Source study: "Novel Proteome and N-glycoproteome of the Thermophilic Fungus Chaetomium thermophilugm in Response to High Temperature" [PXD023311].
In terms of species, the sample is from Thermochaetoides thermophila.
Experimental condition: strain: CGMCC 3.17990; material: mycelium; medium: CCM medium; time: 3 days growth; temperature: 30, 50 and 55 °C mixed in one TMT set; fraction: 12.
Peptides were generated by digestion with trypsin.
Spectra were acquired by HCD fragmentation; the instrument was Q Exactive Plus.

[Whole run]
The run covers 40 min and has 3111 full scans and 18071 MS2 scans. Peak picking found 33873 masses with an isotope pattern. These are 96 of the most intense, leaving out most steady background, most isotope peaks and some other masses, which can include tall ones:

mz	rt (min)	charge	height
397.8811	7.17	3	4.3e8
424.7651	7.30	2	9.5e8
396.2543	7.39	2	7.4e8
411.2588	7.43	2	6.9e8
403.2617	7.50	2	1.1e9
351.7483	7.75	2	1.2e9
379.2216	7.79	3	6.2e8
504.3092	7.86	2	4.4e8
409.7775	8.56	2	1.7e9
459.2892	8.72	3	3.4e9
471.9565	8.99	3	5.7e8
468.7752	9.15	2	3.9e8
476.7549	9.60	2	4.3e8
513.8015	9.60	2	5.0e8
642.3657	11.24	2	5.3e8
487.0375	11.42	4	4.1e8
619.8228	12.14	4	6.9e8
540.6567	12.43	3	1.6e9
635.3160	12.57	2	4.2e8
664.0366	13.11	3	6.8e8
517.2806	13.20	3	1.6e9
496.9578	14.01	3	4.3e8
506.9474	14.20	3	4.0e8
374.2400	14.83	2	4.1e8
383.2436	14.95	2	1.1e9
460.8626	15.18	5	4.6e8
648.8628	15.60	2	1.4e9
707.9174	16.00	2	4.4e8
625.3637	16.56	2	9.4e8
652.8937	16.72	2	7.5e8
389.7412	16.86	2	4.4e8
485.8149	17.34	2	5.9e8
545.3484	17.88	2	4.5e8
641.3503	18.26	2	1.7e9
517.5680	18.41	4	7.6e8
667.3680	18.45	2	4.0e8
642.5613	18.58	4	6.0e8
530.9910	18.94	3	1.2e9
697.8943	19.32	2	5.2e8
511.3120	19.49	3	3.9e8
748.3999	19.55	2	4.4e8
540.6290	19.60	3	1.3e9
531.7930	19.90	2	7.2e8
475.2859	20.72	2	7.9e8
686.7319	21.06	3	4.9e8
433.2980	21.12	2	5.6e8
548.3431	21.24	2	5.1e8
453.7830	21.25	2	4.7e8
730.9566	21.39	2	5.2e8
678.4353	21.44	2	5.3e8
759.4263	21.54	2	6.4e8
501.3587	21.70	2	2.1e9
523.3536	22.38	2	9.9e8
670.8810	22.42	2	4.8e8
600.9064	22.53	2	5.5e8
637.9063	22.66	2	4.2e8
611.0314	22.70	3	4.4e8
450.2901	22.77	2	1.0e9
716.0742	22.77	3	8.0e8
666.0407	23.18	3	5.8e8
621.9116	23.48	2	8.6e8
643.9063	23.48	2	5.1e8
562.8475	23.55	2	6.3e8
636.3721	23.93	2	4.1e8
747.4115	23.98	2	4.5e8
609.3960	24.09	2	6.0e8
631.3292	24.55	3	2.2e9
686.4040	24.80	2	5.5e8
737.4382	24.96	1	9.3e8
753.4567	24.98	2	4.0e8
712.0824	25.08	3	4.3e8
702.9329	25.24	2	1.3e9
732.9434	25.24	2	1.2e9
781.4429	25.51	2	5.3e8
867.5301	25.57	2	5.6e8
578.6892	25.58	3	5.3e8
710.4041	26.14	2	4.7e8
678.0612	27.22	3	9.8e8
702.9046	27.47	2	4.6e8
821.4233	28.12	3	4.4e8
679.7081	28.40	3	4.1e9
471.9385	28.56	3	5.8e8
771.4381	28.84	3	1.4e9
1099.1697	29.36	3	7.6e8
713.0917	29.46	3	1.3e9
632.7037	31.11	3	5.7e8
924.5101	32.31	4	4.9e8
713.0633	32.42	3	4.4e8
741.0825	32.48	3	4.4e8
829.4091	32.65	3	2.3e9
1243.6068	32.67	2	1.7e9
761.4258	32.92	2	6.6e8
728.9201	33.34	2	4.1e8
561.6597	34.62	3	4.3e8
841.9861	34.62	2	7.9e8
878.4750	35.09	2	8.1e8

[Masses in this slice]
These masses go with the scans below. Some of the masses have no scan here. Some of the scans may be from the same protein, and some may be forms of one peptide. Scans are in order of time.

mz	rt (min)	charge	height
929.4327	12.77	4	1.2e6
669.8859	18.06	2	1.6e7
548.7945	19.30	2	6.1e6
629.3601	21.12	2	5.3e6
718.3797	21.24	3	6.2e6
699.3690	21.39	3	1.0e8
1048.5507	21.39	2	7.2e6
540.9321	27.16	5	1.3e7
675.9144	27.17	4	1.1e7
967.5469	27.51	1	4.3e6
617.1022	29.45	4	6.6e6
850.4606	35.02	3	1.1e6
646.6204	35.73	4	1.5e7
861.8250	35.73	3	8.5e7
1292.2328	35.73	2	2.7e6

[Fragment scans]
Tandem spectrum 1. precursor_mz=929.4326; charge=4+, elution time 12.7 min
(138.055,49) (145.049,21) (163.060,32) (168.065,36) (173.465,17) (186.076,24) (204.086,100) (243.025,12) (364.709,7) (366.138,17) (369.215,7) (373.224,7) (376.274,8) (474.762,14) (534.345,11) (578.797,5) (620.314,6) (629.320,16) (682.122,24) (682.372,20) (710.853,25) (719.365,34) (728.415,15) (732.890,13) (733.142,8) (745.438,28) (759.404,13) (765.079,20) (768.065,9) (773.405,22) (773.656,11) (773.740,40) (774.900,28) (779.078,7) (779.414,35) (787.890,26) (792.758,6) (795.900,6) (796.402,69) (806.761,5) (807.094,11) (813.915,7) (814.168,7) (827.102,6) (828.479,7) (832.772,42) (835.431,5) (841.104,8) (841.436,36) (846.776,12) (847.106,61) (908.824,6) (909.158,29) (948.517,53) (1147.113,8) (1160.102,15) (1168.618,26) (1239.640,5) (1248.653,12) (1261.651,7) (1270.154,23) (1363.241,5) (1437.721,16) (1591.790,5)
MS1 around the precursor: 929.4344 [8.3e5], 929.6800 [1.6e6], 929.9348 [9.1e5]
Interpretation: (+229.16)-YDSSASSTYK(+229.16)PNGTK(+229.16) carrying about 1419 Da of N-glycan of unsettled composition, taking the precursor as the M+2 isotope peak
Match confidence: 90%
From: Aspartic-type endopeptidase-like protein (CTHT_0016370, G0S288, Chaetomium thermophilum)
Annotation: 138.055 = HexNAc fragment oxonium, 168.065 = HexNAc-2H2O oxonium, 186.076 = HexNAc-H2O oxonium, 204.086 = HexNAc oxonium, 364.709 = y5-NH3^2+, 366.138 = HexHexNAc oxonium, 373.224 = y5^2+, 376.274 = y1, 534.345 = y3, 728.415 = y5-NH3, 745.438 = y5, 765.079 = Y0^3+, 774.900 = b10^2+, 832.772 = Y1^3+, 1147.113 = Y0^2+, 1248.653 = Y1^2+

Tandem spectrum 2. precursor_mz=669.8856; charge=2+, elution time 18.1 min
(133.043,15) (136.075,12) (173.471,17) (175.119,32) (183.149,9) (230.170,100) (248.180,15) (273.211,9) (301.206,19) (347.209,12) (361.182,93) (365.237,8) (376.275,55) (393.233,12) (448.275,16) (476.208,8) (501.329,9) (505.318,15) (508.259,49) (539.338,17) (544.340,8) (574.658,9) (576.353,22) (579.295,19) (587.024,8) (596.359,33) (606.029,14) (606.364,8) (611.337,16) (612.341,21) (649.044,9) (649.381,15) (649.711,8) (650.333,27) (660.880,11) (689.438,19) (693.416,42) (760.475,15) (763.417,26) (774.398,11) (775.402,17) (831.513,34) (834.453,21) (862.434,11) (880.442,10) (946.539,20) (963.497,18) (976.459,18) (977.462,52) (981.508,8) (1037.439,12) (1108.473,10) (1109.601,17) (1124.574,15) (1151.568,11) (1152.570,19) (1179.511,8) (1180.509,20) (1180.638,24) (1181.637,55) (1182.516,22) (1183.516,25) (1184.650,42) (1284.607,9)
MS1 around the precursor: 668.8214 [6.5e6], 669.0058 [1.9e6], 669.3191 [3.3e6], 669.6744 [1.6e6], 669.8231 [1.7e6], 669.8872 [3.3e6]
Interpretation: (+229.16)-YDAALAEK(+229.16)
Match confidence: 99%
From: Phosphoribosylglycinamide formyltransferase (CTHT_0069060, G0SH82, Chaetomium thermophilum)
Annotation: 136.075 = immonium Y, 230.170 = whole tag, 365.237 = a1, 376.275 = y1, 393.233 = b1, 505.318 = y2, 508.259 = b2, 576.353 = y3, 579.295 = b3, 650.333 = b4, 660.880 = precursor-H2O^2+, 689.438 = y4, 760.475 = y5, 763.417 = b5, 831.513 = y6, 834.453 = b6, 946.539 = y7, 963.497 = b7

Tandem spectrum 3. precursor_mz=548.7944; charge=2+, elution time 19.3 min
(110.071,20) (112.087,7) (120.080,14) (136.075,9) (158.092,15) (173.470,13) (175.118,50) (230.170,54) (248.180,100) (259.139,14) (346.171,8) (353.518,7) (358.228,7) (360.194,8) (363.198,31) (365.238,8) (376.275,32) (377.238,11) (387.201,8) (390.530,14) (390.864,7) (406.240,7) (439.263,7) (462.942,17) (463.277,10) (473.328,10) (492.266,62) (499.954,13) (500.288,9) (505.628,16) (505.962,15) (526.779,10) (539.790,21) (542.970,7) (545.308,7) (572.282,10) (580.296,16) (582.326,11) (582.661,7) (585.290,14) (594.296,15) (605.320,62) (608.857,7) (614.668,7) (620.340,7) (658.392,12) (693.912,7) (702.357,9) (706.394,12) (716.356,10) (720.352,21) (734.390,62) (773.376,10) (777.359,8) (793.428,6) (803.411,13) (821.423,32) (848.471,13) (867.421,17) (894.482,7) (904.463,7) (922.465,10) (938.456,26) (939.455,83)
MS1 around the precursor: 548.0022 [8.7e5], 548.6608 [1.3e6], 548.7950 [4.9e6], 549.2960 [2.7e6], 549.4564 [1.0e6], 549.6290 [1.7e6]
Interpretation: (+229.16)-FDLESTR
Match confidence: 50%
From: RNA polymerase II holoenzyme cyclin-like subunit (CTHT_0054800, G0SBU3, Chaetomium thermophilum), if the peptide is right
Annotation: 112.087 = immonium R-NH3, 120.080 = immonium F, 158.092 = y1-NH3, 175.118 = y1, 230.170 = whole tag, 259.139 = y2-NH3, 346.171 = y3-NH3, 363.198 = y3, 377.238 = b1, 492.266 = b2, 539.790 = precursor-H2O^2+, 605.320 = y5, 706.394 = a4, 720.352 = y6, 734.390 = b4, 793.428 = a5, 803.411 = b5-H2O, 821.423 = b5, 904.463 = b6-H2O, 922.465 = b6

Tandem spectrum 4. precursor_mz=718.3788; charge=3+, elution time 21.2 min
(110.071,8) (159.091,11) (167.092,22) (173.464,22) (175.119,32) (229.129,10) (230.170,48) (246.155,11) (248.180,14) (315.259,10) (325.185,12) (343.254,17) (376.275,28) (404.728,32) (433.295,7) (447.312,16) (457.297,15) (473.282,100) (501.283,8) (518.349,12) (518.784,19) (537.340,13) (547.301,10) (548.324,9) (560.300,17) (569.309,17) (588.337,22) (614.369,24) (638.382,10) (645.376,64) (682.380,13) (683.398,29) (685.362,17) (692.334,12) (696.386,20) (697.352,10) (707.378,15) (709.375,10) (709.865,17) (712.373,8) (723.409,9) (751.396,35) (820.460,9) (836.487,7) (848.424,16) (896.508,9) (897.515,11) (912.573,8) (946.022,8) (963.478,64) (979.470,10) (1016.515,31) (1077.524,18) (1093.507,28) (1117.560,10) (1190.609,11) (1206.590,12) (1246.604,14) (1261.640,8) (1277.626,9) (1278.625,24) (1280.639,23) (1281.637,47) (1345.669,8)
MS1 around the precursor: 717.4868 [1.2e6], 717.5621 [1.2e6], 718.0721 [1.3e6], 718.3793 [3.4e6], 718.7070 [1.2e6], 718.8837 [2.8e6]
Interpretation: (+229.16)-GDVIH(+57.02)VETPLNPYGEAR
Match confidence: 90%
From: Putative pyridoxal phosphate binding protein (CTHT_0003130, G0RZJ0, Chaetomium thermophilum)
Annotation: 110.071 = immonium H, 175.119 = y1, 229.129 = y2-NH3, 230.170 = whole tag, 246.155 = y2, 325.185 = internal PLN, 404.728 = b5^2+, 501.283 = b3, 518.784 = b7^2+, 560.300 = b8-H2O^2+, 569.309 = b8^2+, 614.369 = b4, 692.334 = y6, 712.373 = precursor-H2O^3+, 1016.515 = y9, 1117.560 = y10, 1246.604 = y11, 1345.669 = y12

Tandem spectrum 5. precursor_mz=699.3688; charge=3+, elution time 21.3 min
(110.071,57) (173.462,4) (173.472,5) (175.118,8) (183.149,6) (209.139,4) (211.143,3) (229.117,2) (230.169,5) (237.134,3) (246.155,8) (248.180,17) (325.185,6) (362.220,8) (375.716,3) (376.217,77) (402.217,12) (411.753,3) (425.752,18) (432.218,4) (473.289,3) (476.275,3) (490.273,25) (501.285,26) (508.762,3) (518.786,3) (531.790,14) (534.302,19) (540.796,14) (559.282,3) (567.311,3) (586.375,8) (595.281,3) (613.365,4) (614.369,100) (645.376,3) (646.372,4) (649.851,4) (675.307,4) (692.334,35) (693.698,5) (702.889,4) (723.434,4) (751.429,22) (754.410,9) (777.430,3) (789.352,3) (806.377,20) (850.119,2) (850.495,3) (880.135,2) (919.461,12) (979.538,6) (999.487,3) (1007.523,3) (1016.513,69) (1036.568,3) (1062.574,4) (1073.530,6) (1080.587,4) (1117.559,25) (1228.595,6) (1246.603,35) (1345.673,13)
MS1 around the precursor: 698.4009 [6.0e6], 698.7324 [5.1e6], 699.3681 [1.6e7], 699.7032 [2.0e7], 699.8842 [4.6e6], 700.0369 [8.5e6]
Against scan 4, the neutral mass is about 57.03 Da lighter. Shared peaks include scan 4's b4, y1, y2, y6, y9, y10, y11 and y12. Shifted by that mass, divided by the ion's charge: that scan's b5^2+ to 376.217, b7^2+ to 490.273, b8^2+ to 540.796.
Interpretation: (+229.16)-GDVIHVETPLNPYGEAR
Match confidence: 99%
From: Putative pyridoxal phosphate binding protein (CTHT_0003130, G0RZJ0, Chaetomium thermophilum)
Annotation: 110.071 = immonium H, 175.118 = y1, 183.149 = internal PL-CO, 209.139 = internal HV-CO, 211.143 = internal PL, 229.117 = internal VE, 230.169 = whole tag, 237.134 = internal HV, 246.155 = y2, 325.185 = internal PLN, 376.217 = b5^2+, 402.217 = b2, 425.752 = b6^2+, 432.218 = y4, 473.289 = a3, 490.273 = b7^2+, 501.285 = b3, 508.762 = y9^2+, 531.790 = b8-H2O^2+, 540.796 = b8^2+, 559.282 = y10^2+, 586.375 = a4, 595.281 = y5, 614.369 = b4, 675.307 = y6-NH3, 692.334 = y6, 693.698 = precursor-NH3^3+, 702.889 = b11^2+, 723.434 = a5, 751.429 = b5, 789.352 = y7-NH3, 806.377 = y7, 850.495 = b6, 919.461 = y8, 979.538 = b7, 999.487 = y9-NH3, 1016.513 = y9, 1062.574 = b8-H2O, 1080.587 = b8, 1117.559 = y10, 1228.595 = y11-H2O, 1246.603 = y11, 1345.673 = y12

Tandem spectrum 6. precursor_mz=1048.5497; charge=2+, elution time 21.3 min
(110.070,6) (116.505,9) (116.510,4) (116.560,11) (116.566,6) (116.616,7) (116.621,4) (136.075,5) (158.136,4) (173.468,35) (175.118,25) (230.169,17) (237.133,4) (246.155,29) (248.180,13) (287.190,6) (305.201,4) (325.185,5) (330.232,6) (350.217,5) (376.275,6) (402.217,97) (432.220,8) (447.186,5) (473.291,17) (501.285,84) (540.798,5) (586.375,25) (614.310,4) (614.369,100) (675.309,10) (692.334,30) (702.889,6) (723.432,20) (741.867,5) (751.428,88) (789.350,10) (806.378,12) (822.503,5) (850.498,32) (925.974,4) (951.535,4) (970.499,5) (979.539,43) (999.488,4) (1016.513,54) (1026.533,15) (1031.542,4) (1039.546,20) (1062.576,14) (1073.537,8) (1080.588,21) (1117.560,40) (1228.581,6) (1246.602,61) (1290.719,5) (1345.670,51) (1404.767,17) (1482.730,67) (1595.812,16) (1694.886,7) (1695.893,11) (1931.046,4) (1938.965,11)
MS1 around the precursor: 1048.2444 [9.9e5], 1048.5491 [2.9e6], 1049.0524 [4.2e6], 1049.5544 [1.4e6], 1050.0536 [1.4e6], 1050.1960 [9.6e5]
The same neutral mass as scan 5, in a different charge state and at about the same time. Recurring here: that scan's y2, y4, y6, y7, y9, y10, y11 and y12.
Interpretation: (+229.16)-GDVIHVETPLNPYGEAR
Match confidence: 99%
From: Putative pyridoxal phosphate binding protein (CTHT_0003130, G0RZJ0, Chaetomium thermophilum)
Annotation: 110.070 = immonium H, 136.075 = immonium Y, 175.118 = y1, 230.169 = whole tag, 237.133 = internal HV, 246.155 = y2, 287.190 = b1, 325.185 = internal PLN, 350.217 = internal VIH, 402.217 = b2, 432.220 = y4, 447.186 = internal PYGE, 473.291 = a3, 501.285 = b3, 540.798 = b8^2+, 586.375 = a4, 614.369 = b4, 675.309 = y6-NH3, 692.334 = y6, 702.889 = b11^2+, 723.432 = a5, 741.867 = y13^2+, 751.428 = b5, 789.350 = y7-NH3, 806.378 = y7, 822.503 = a6, 850.498 = b6, 925.974 = b15^2+, 979.539 = b7, 999.488 = y9-NH3, 1016.513 = y9, 1039.546 = precursor-H2O^2+, 1062.576 = b8-H2O, 1080.588 = b8, 1117.560 = y10, 1228.581 = y11-H2O, 1246.602 = y11, 1290.719 = b10, 1345.670 = y12, 1404.767 = b11, 1482.730 = y13, 1595.812 = y14, 1694.886 = y15, 1695.893 = y15 M+1

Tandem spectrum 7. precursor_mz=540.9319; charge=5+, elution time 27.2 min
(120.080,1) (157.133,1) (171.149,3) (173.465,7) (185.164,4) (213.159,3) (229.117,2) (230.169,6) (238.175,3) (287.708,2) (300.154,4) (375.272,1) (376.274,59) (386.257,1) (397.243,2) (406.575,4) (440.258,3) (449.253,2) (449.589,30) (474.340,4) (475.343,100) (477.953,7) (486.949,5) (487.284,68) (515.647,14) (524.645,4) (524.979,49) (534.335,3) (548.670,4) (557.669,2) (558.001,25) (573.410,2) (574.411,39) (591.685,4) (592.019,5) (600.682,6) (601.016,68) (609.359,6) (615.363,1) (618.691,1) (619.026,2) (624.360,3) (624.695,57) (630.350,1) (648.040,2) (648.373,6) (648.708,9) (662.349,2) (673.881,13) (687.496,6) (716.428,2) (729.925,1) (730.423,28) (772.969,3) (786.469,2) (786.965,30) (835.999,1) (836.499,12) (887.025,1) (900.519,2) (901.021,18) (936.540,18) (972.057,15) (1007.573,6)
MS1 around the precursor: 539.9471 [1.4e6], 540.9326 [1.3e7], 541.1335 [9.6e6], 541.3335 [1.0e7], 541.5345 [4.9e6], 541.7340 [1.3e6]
Interpretation: (+229.16)-IHK(+229.16)NEHELIVEAAALVVK(+229.16)
Match confidence: 99%
From: Phosphoribosylglycinamide formyltransferase (CTHT_0069060, G0SH82, Chaetomium thermophilum)
Annotation: 185.164 = internal IV-CO, 213.159 = internal IV, 229.117 = internal VE, 230.169 = whole tag, 238.175 = y2^2+, 287.708 = y3^2+, 300.154 = internal VEA, 376.274 = y1, 406.575 = b6^3+, 449.589 = b7^3+, 475.343 = y2, 487.284 = b8^3+, 524.979 = b9^3+, 558.001 = b10^3+, 574.411 = y3, 601.016 = b11^3+, 609.359 = b6^2+, 624.695 = b12^3+, 648.373 = b13^3+, 648.708 = b13^3+ M+1, 673.881 = b7^2+, 687.496 = y4, 730.423 = b8^2+, 786.965 = b9^2+, 836.499 = b10^2+, 901.021 = b11^2+, 936.540 = b12^2+, 972.057 = b13^2+, 1007.573 = b14^2+

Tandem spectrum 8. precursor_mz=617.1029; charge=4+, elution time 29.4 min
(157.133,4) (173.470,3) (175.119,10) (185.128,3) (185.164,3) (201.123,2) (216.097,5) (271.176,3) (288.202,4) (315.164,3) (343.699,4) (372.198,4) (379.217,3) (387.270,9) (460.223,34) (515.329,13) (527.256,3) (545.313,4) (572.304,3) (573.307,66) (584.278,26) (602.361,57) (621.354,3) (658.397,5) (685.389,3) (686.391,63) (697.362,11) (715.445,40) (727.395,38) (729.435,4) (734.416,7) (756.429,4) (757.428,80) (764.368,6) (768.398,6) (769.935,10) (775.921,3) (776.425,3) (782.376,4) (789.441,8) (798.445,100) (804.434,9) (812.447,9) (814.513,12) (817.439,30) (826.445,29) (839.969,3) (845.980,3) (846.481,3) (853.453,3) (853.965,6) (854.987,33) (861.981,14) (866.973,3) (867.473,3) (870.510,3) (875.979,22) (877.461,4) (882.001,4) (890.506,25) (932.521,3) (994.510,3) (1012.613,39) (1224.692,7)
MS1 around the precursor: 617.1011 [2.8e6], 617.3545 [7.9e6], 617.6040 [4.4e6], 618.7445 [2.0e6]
Interpretation: (+229.16)-DDILALGASRPDPTVISQVIR
Match confidence: 99%
From: Uncharacterized protein (CTHT_0000280, G0RXT1, Chaetomium thermophilum)
Annotation: 157.133 = internal LA-CO, 175.119 = y1, 185.128 = internal LA, 201.123 = internal TV, 216.097 = internal SQ, 271.176 = y2-NH3, 288.202 = y2, 315.164 = internal SQV, 372.198 = internal GASR, 387.270 = y3, 460.223 = b2, 515.329 = y4, 545.313 = a3, 573.307 = b3, 602.361 = y5, 621.354 = b10^2+, 658.397 = a4, 686.391 = b4, 715.445 = y6, 727.395 = b12^2+, 729.435 = a5, 734.416 = y13^2+, 757.428 = b5, 769.935 = y14^2+, 775.921 = b13^2+, 776.425 = b13^2+ M+1, 789.441 = y15-H2O^2+, 798.445 = y15^2+, 814.513 = y7, 817.439 = b14-H2O^2+, 826.445 = b14^2+, 845.980 = y16-H2O^2+, 846.481 = y16-NH3^2+, 854.987 = y16^2+, 866.973 = b15-H2O^2+, 867.473 = b15-NH3^2+, 870.510 = b6, 875.979 = b15^2+, 890.506 = y17^2+, 932.521 = b16^2+, 1012.613 = y9, 1224.692 = y11

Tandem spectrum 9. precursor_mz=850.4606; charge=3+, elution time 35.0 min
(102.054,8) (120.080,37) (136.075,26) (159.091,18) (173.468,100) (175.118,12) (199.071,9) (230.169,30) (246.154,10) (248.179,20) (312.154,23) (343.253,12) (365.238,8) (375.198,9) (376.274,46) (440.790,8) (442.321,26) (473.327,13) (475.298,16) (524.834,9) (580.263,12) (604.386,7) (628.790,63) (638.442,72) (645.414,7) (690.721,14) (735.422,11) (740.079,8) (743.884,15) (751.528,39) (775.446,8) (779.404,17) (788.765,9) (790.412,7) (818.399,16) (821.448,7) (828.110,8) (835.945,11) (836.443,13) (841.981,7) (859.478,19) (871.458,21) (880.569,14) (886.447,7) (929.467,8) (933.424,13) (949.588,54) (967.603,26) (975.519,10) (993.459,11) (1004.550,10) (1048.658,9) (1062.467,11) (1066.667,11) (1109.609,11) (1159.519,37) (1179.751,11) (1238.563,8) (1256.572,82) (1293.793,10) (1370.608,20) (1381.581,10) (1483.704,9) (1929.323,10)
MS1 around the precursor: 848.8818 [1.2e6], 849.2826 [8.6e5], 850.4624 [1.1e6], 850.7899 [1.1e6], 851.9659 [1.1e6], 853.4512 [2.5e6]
Interpretation: (+229.16)-LVPVLESVLNPPEDQLSDEAR
Match confidence: 99%
From: Importin beta-4 subunit-like protein (CTHT_0064500, G0SEP6, Chaetomium thermophilum)
Annotation: 102.054 = immonium E, 175.118 = y1, 230.169 = whole tag, 246.154 = y2, 343.253 = b1, 375.198 = y3, 442.321 = b2, 580.263 = y10^2+, 628.790 = y11^2+, 638.442 = b4, 751.528 = b5, 818.399 = y7, 880.569 = b6, 933.424 = y8, 949.588 = b7-H2O, 967.603 = b7, 1048.658 = b8-H2O, 1062.467 = y9, 1066.667 = b8, 1159.519 = y10, 1179.751 = b9, 1238.563 = y11-H2O, 1256.572 = y11, 1293.793 = b10, 1370.608 = y12, 1483.704 = y13

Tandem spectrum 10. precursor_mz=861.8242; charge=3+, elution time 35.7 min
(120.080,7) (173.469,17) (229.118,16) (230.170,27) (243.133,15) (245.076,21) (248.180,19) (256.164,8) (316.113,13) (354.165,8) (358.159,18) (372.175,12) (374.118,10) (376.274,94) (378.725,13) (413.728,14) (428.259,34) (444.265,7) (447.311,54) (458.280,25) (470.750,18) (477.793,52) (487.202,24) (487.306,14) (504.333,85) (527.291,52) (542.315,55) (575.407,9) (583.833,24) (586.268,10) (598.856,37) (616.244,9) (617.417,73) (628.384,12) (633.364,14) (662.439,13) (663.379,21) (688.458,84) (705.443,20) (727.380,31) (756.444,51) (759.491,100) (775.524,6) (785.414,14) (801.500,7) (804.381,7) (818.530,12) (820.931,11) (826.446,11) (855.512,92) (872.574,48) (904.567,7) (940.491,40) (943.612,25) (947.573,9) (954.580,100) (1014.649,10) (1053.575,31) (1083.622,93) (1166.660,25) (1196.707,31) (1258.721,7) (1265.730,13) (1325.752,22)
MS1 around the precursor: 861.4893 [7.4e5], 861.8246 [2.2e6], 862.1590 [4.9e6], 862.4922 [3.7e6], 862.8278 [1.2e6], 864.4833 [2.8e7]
Interpretation: (+229.16)-LN(+0.98)GLQVVELEDEAALAALQK(+229.16)
Match confidence: 98%
From: Putative pyridoxal phosphate binding protein (CTHT_0003130, G0RZJ0, Chaetomium thermophilum)
Annotation: 229.118 = internal VE, 230.170 = whole tag, 243.133 = internal EL, 245.076 = internal ED, 256.164 = internal AAL, 316.113 = internal DEA, 354.165 = internal ELE-H2O, 358.159 = internal LED, 372.175 = internal ELE, 374.118 = internal EDE, 376.274 = y1, 458.280 = b2, 487.202 = internal ELED, 487.306 = a3, 504.333 = y2, 617.417 = y3, 628.384 = b4, 688.458 = y4, 756.444 = b5, 759.491 = y5, 855.512 = b6, 872.574 = y6, 943.612 = y7, 954.580 = b7, 1014.649 = y8, 1083.622 = b8, 1196.707 = b9, 1258.721 = y10, 1325.752 = b10

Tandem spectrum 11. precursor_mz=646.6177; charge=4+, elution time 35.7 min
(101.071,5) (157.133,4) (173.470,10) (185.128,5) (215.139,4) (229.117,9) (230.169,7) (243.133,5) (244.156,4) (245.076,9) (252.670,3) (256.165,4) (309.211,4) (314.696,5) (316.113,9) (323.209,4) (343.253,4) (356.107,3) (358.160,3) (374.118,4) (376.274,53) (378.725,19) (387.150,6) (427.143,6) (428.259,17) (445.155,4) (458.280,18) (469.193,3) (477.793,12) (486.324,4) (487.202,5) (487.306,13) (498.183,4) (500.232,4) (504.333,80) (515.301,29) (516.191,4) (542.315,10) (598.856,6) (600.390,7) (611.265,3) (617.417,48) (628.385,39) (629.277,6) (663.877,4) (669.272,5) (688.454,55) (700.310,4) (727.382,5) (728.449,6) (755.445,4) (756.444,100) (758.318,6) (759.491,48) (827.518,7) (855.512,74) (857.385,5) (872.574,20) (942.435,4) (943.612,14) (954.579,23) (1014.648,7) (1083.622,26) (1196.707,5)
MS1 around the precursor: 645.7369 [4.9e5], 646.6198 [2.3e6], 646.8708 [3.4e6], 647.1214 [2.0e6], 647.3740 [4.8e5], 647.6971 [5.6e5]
The same neutral mass as scan 10, in a different charge state and at about the same time. Shared peaks include scan 10's y1, y2, y3, y4, y5, y6, y7 and y8.
Interpretation: (+229.16)-LN(+0.98)GLQVVELEDEAALAALQK(+229.16)
Match confidence: 99%
From: Putative pyridoxal phosphate binding protein (CTHT_0003130, G0RZJ0, Chaetomium thermophilum)
Annotation: 101.071 = immonium Q, 157.133 = internal AL-CO, 185.128 = internal AL, 215.139 = internal EL-CO, 229.117 = internal VE, 230.169 = whole tag, 243.133 = internal EL, 244.156 = y2-NH3^2+, 245.076 = internal ED, 252.670 = y2^2+, 256.165 = internal AAL, 309.211 = y3^2+, 316.113 = internal DEA, 343.253 = b1, 356.107 = internal EDE-H2O, 358.160 = internal LED, 374.118 = internal EDE, 376.274 = y1, 387.150 = internal DEAA, 445.155 = internal EDEA, 458.280 = b2, 486.324 = y2-H2O, 487.202 = internal ELED, 487.306 = a3, 504.333 = y2, 515.301 = b3, 600.390 = y3-NH3, 617.417 = y3, 628.385 = b4, 688.454 = y4, 728.449 = a5, 756.444 = b5, 759.491 = y5, 827.518 = a6, 855.512 = b6, 872.574 = y6, 943.612 = y7, 954.579 = b7, 1014.648 = y8, 1083.622 = b8, 1196.707 = b9

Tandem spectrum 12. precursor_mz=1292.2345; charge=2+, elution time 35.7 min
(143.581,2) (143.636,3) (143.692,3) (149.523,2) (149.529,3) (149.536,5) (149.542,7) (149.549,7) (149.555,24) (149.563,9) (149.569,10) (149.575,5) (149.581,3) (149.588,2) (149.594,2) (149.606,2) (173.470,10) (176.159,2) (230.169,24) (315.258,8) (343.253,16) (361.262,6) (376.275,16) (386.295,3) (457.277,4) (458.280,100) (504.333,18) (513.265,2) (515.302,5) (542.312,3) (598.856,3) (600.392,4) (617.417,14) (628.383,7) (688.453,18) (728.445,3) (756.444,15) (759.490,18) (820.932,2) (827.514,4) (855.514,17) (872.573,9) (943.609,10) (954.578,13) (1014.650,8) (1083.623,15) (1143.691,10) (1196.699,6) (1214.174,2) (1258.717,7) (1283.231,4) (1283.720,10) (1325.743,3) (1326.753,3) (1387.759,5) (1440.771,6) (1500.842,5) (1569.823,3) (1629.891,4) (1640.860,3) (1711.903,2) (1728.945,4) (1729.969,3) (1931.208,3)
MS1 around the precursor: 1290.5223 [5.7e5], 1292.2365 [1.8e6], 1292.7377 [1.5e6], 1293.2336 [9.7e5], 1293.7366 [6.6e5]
The same neutral mass as scan 10, at another charge and at about the same time. Shared peaks include scan 10's y2, y3, y4, y5, y6, y7, y8 and y10.
Interpretation: (+229.16)-LN(+0.98)GLQVVELEDEAALAALQK(+229.16)
Match confidence: 99%
From: Putative pyridoxal phosphate binding protein (CTHT_0003130, G0RZJ0, Chaetomium thermophilum)
Annotation: 230.169 = whole tag, 315.258 = a1, 343.253 = b1, 376.275 = y1, 458.280 = b2, 504.333 = y2, 515.302 = b3, 600.392 = y3-NH3, 617.417 = y3, 628.383 = b4, 688.453 = y4, 728.445 = a5, 756.444 = b5, 759.490 = y5, 827.514 = a6, 855.514 = b6, 872.573 = y6, 943.609 = y7, 954.578 = b7, 1014.650 = y8, 1083.623 = b8, 1143.691 = y9, 1196.699 = b9, 1258.717 = y10, 1283.231 = precursor-H2O^2+, 1283.720 = precursor-NH3^2+, 1325.743 = b10, 1326.753 = b10 M+1, 1387.759 = y11, 1440.771 = b11, 1500.842 = y12, 1569.823 = b12, 1629.891 = y13, 1640.860 = b13, 1711.903 = b14, 1728.945 = y14

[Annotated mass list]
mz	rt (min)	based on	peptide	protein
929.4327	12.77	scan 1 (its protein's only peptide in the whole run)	(+229.16)-YDSSASSTYK(+229.16)PNGTK(+229.16) plus an N-glycan near 1419 Da; its composition is open, taking the precursor as the M+2 isotope peak	Aspartic-type endopeptidase-like protein (G0S288) (rests on one peptide)
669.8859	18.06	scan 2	(+229.16)-YDAALAEK(+229.16)	Phosphoribosylglycinamide formyltransferase (G0SH82)
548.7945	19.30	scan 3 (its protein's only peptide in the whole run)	(+229.16)-FDLESTR (uncertain)	RNA polymerase II holoenzyme cyclin-like subunit (G0SBU3), if the peptide is right (rests on one peptide)
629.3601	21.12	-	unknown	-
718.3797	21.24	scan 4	(+229.16)-GDVIH(+57.02)VETPLNPYGEAR	Putative pyridoxal phosphate binding protein (G0RZJ0)
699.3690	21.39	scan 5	(+229.16)-GDVIHVETPLNPYGEAR	Putative pyridoxal phosphate binding protein (G0RZJ0)
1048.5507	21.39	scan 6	(+229.16)-GDVIHVETPLNPYGEAR	Putative pyridoxal phosphate binding protein (G0RZJ0)
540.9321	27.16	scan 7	(+229.16)-IHK(+229.16)NEHELIVEAAALVVK(+229.16)	Phosphoribosylglycinamide formyltransferase (G0SH82)
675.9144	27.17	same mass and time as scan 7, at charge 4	(+229.16)-IHK(+229.16)NEHELIVEAAALVVK(+229.16)	Phosphoribosylglycinamide formyltransferase (G0SH82)
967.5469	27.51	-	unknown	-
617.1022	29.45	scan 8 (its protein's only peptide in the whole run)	(+229.16)-DDILALGASRPDPTVISQVIR	Uncharacterized protein (G0RXT1) (rests on one peptide)
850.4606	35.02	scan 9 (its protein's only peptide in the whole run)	(+229.16)-LVPVLESVLNPPEDQLSDEAR	Importin beta-4 subunit-like protein (G0SEP6) (rests on one peptide)
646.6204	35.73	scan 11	(+229.16)-LN(+0.98)GLQVVELEDEAALAALQK(+229.16)	Putative pyridoxal phosphate binding protein (G0RZJ0)
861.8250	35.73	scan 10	(+229.16)-LN(+0.98)GLQVVELEDEAALAALQK(+229.16)	Putative pyridoxal phosphate binding protein (G0RZJ0)
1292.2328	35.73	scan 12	(+229.16)-LN(+0.98)GLQVVELEDEAALAALQK(+229.16)	Putative pyridoxal phosphate binding protein (G0RZJ0)

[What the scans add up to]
- Scans 2 and 7: 2 peptides of Phosphoribosylglycinamide formyltransferase (CTHT_0069060, G0SH82, Chaetomium thermophilum). These scans cover residues 167-174 and 280-297 of its 306 residues.
- Scans 4, 5, 6, 10, 11 and 12: 2 peptides of Putative pyridoxal phosphate binding protein (CTHT_0003130, G0RZJ0, Chaetomium thermophilum). These scans cover residues 147-183 of its 420 residues.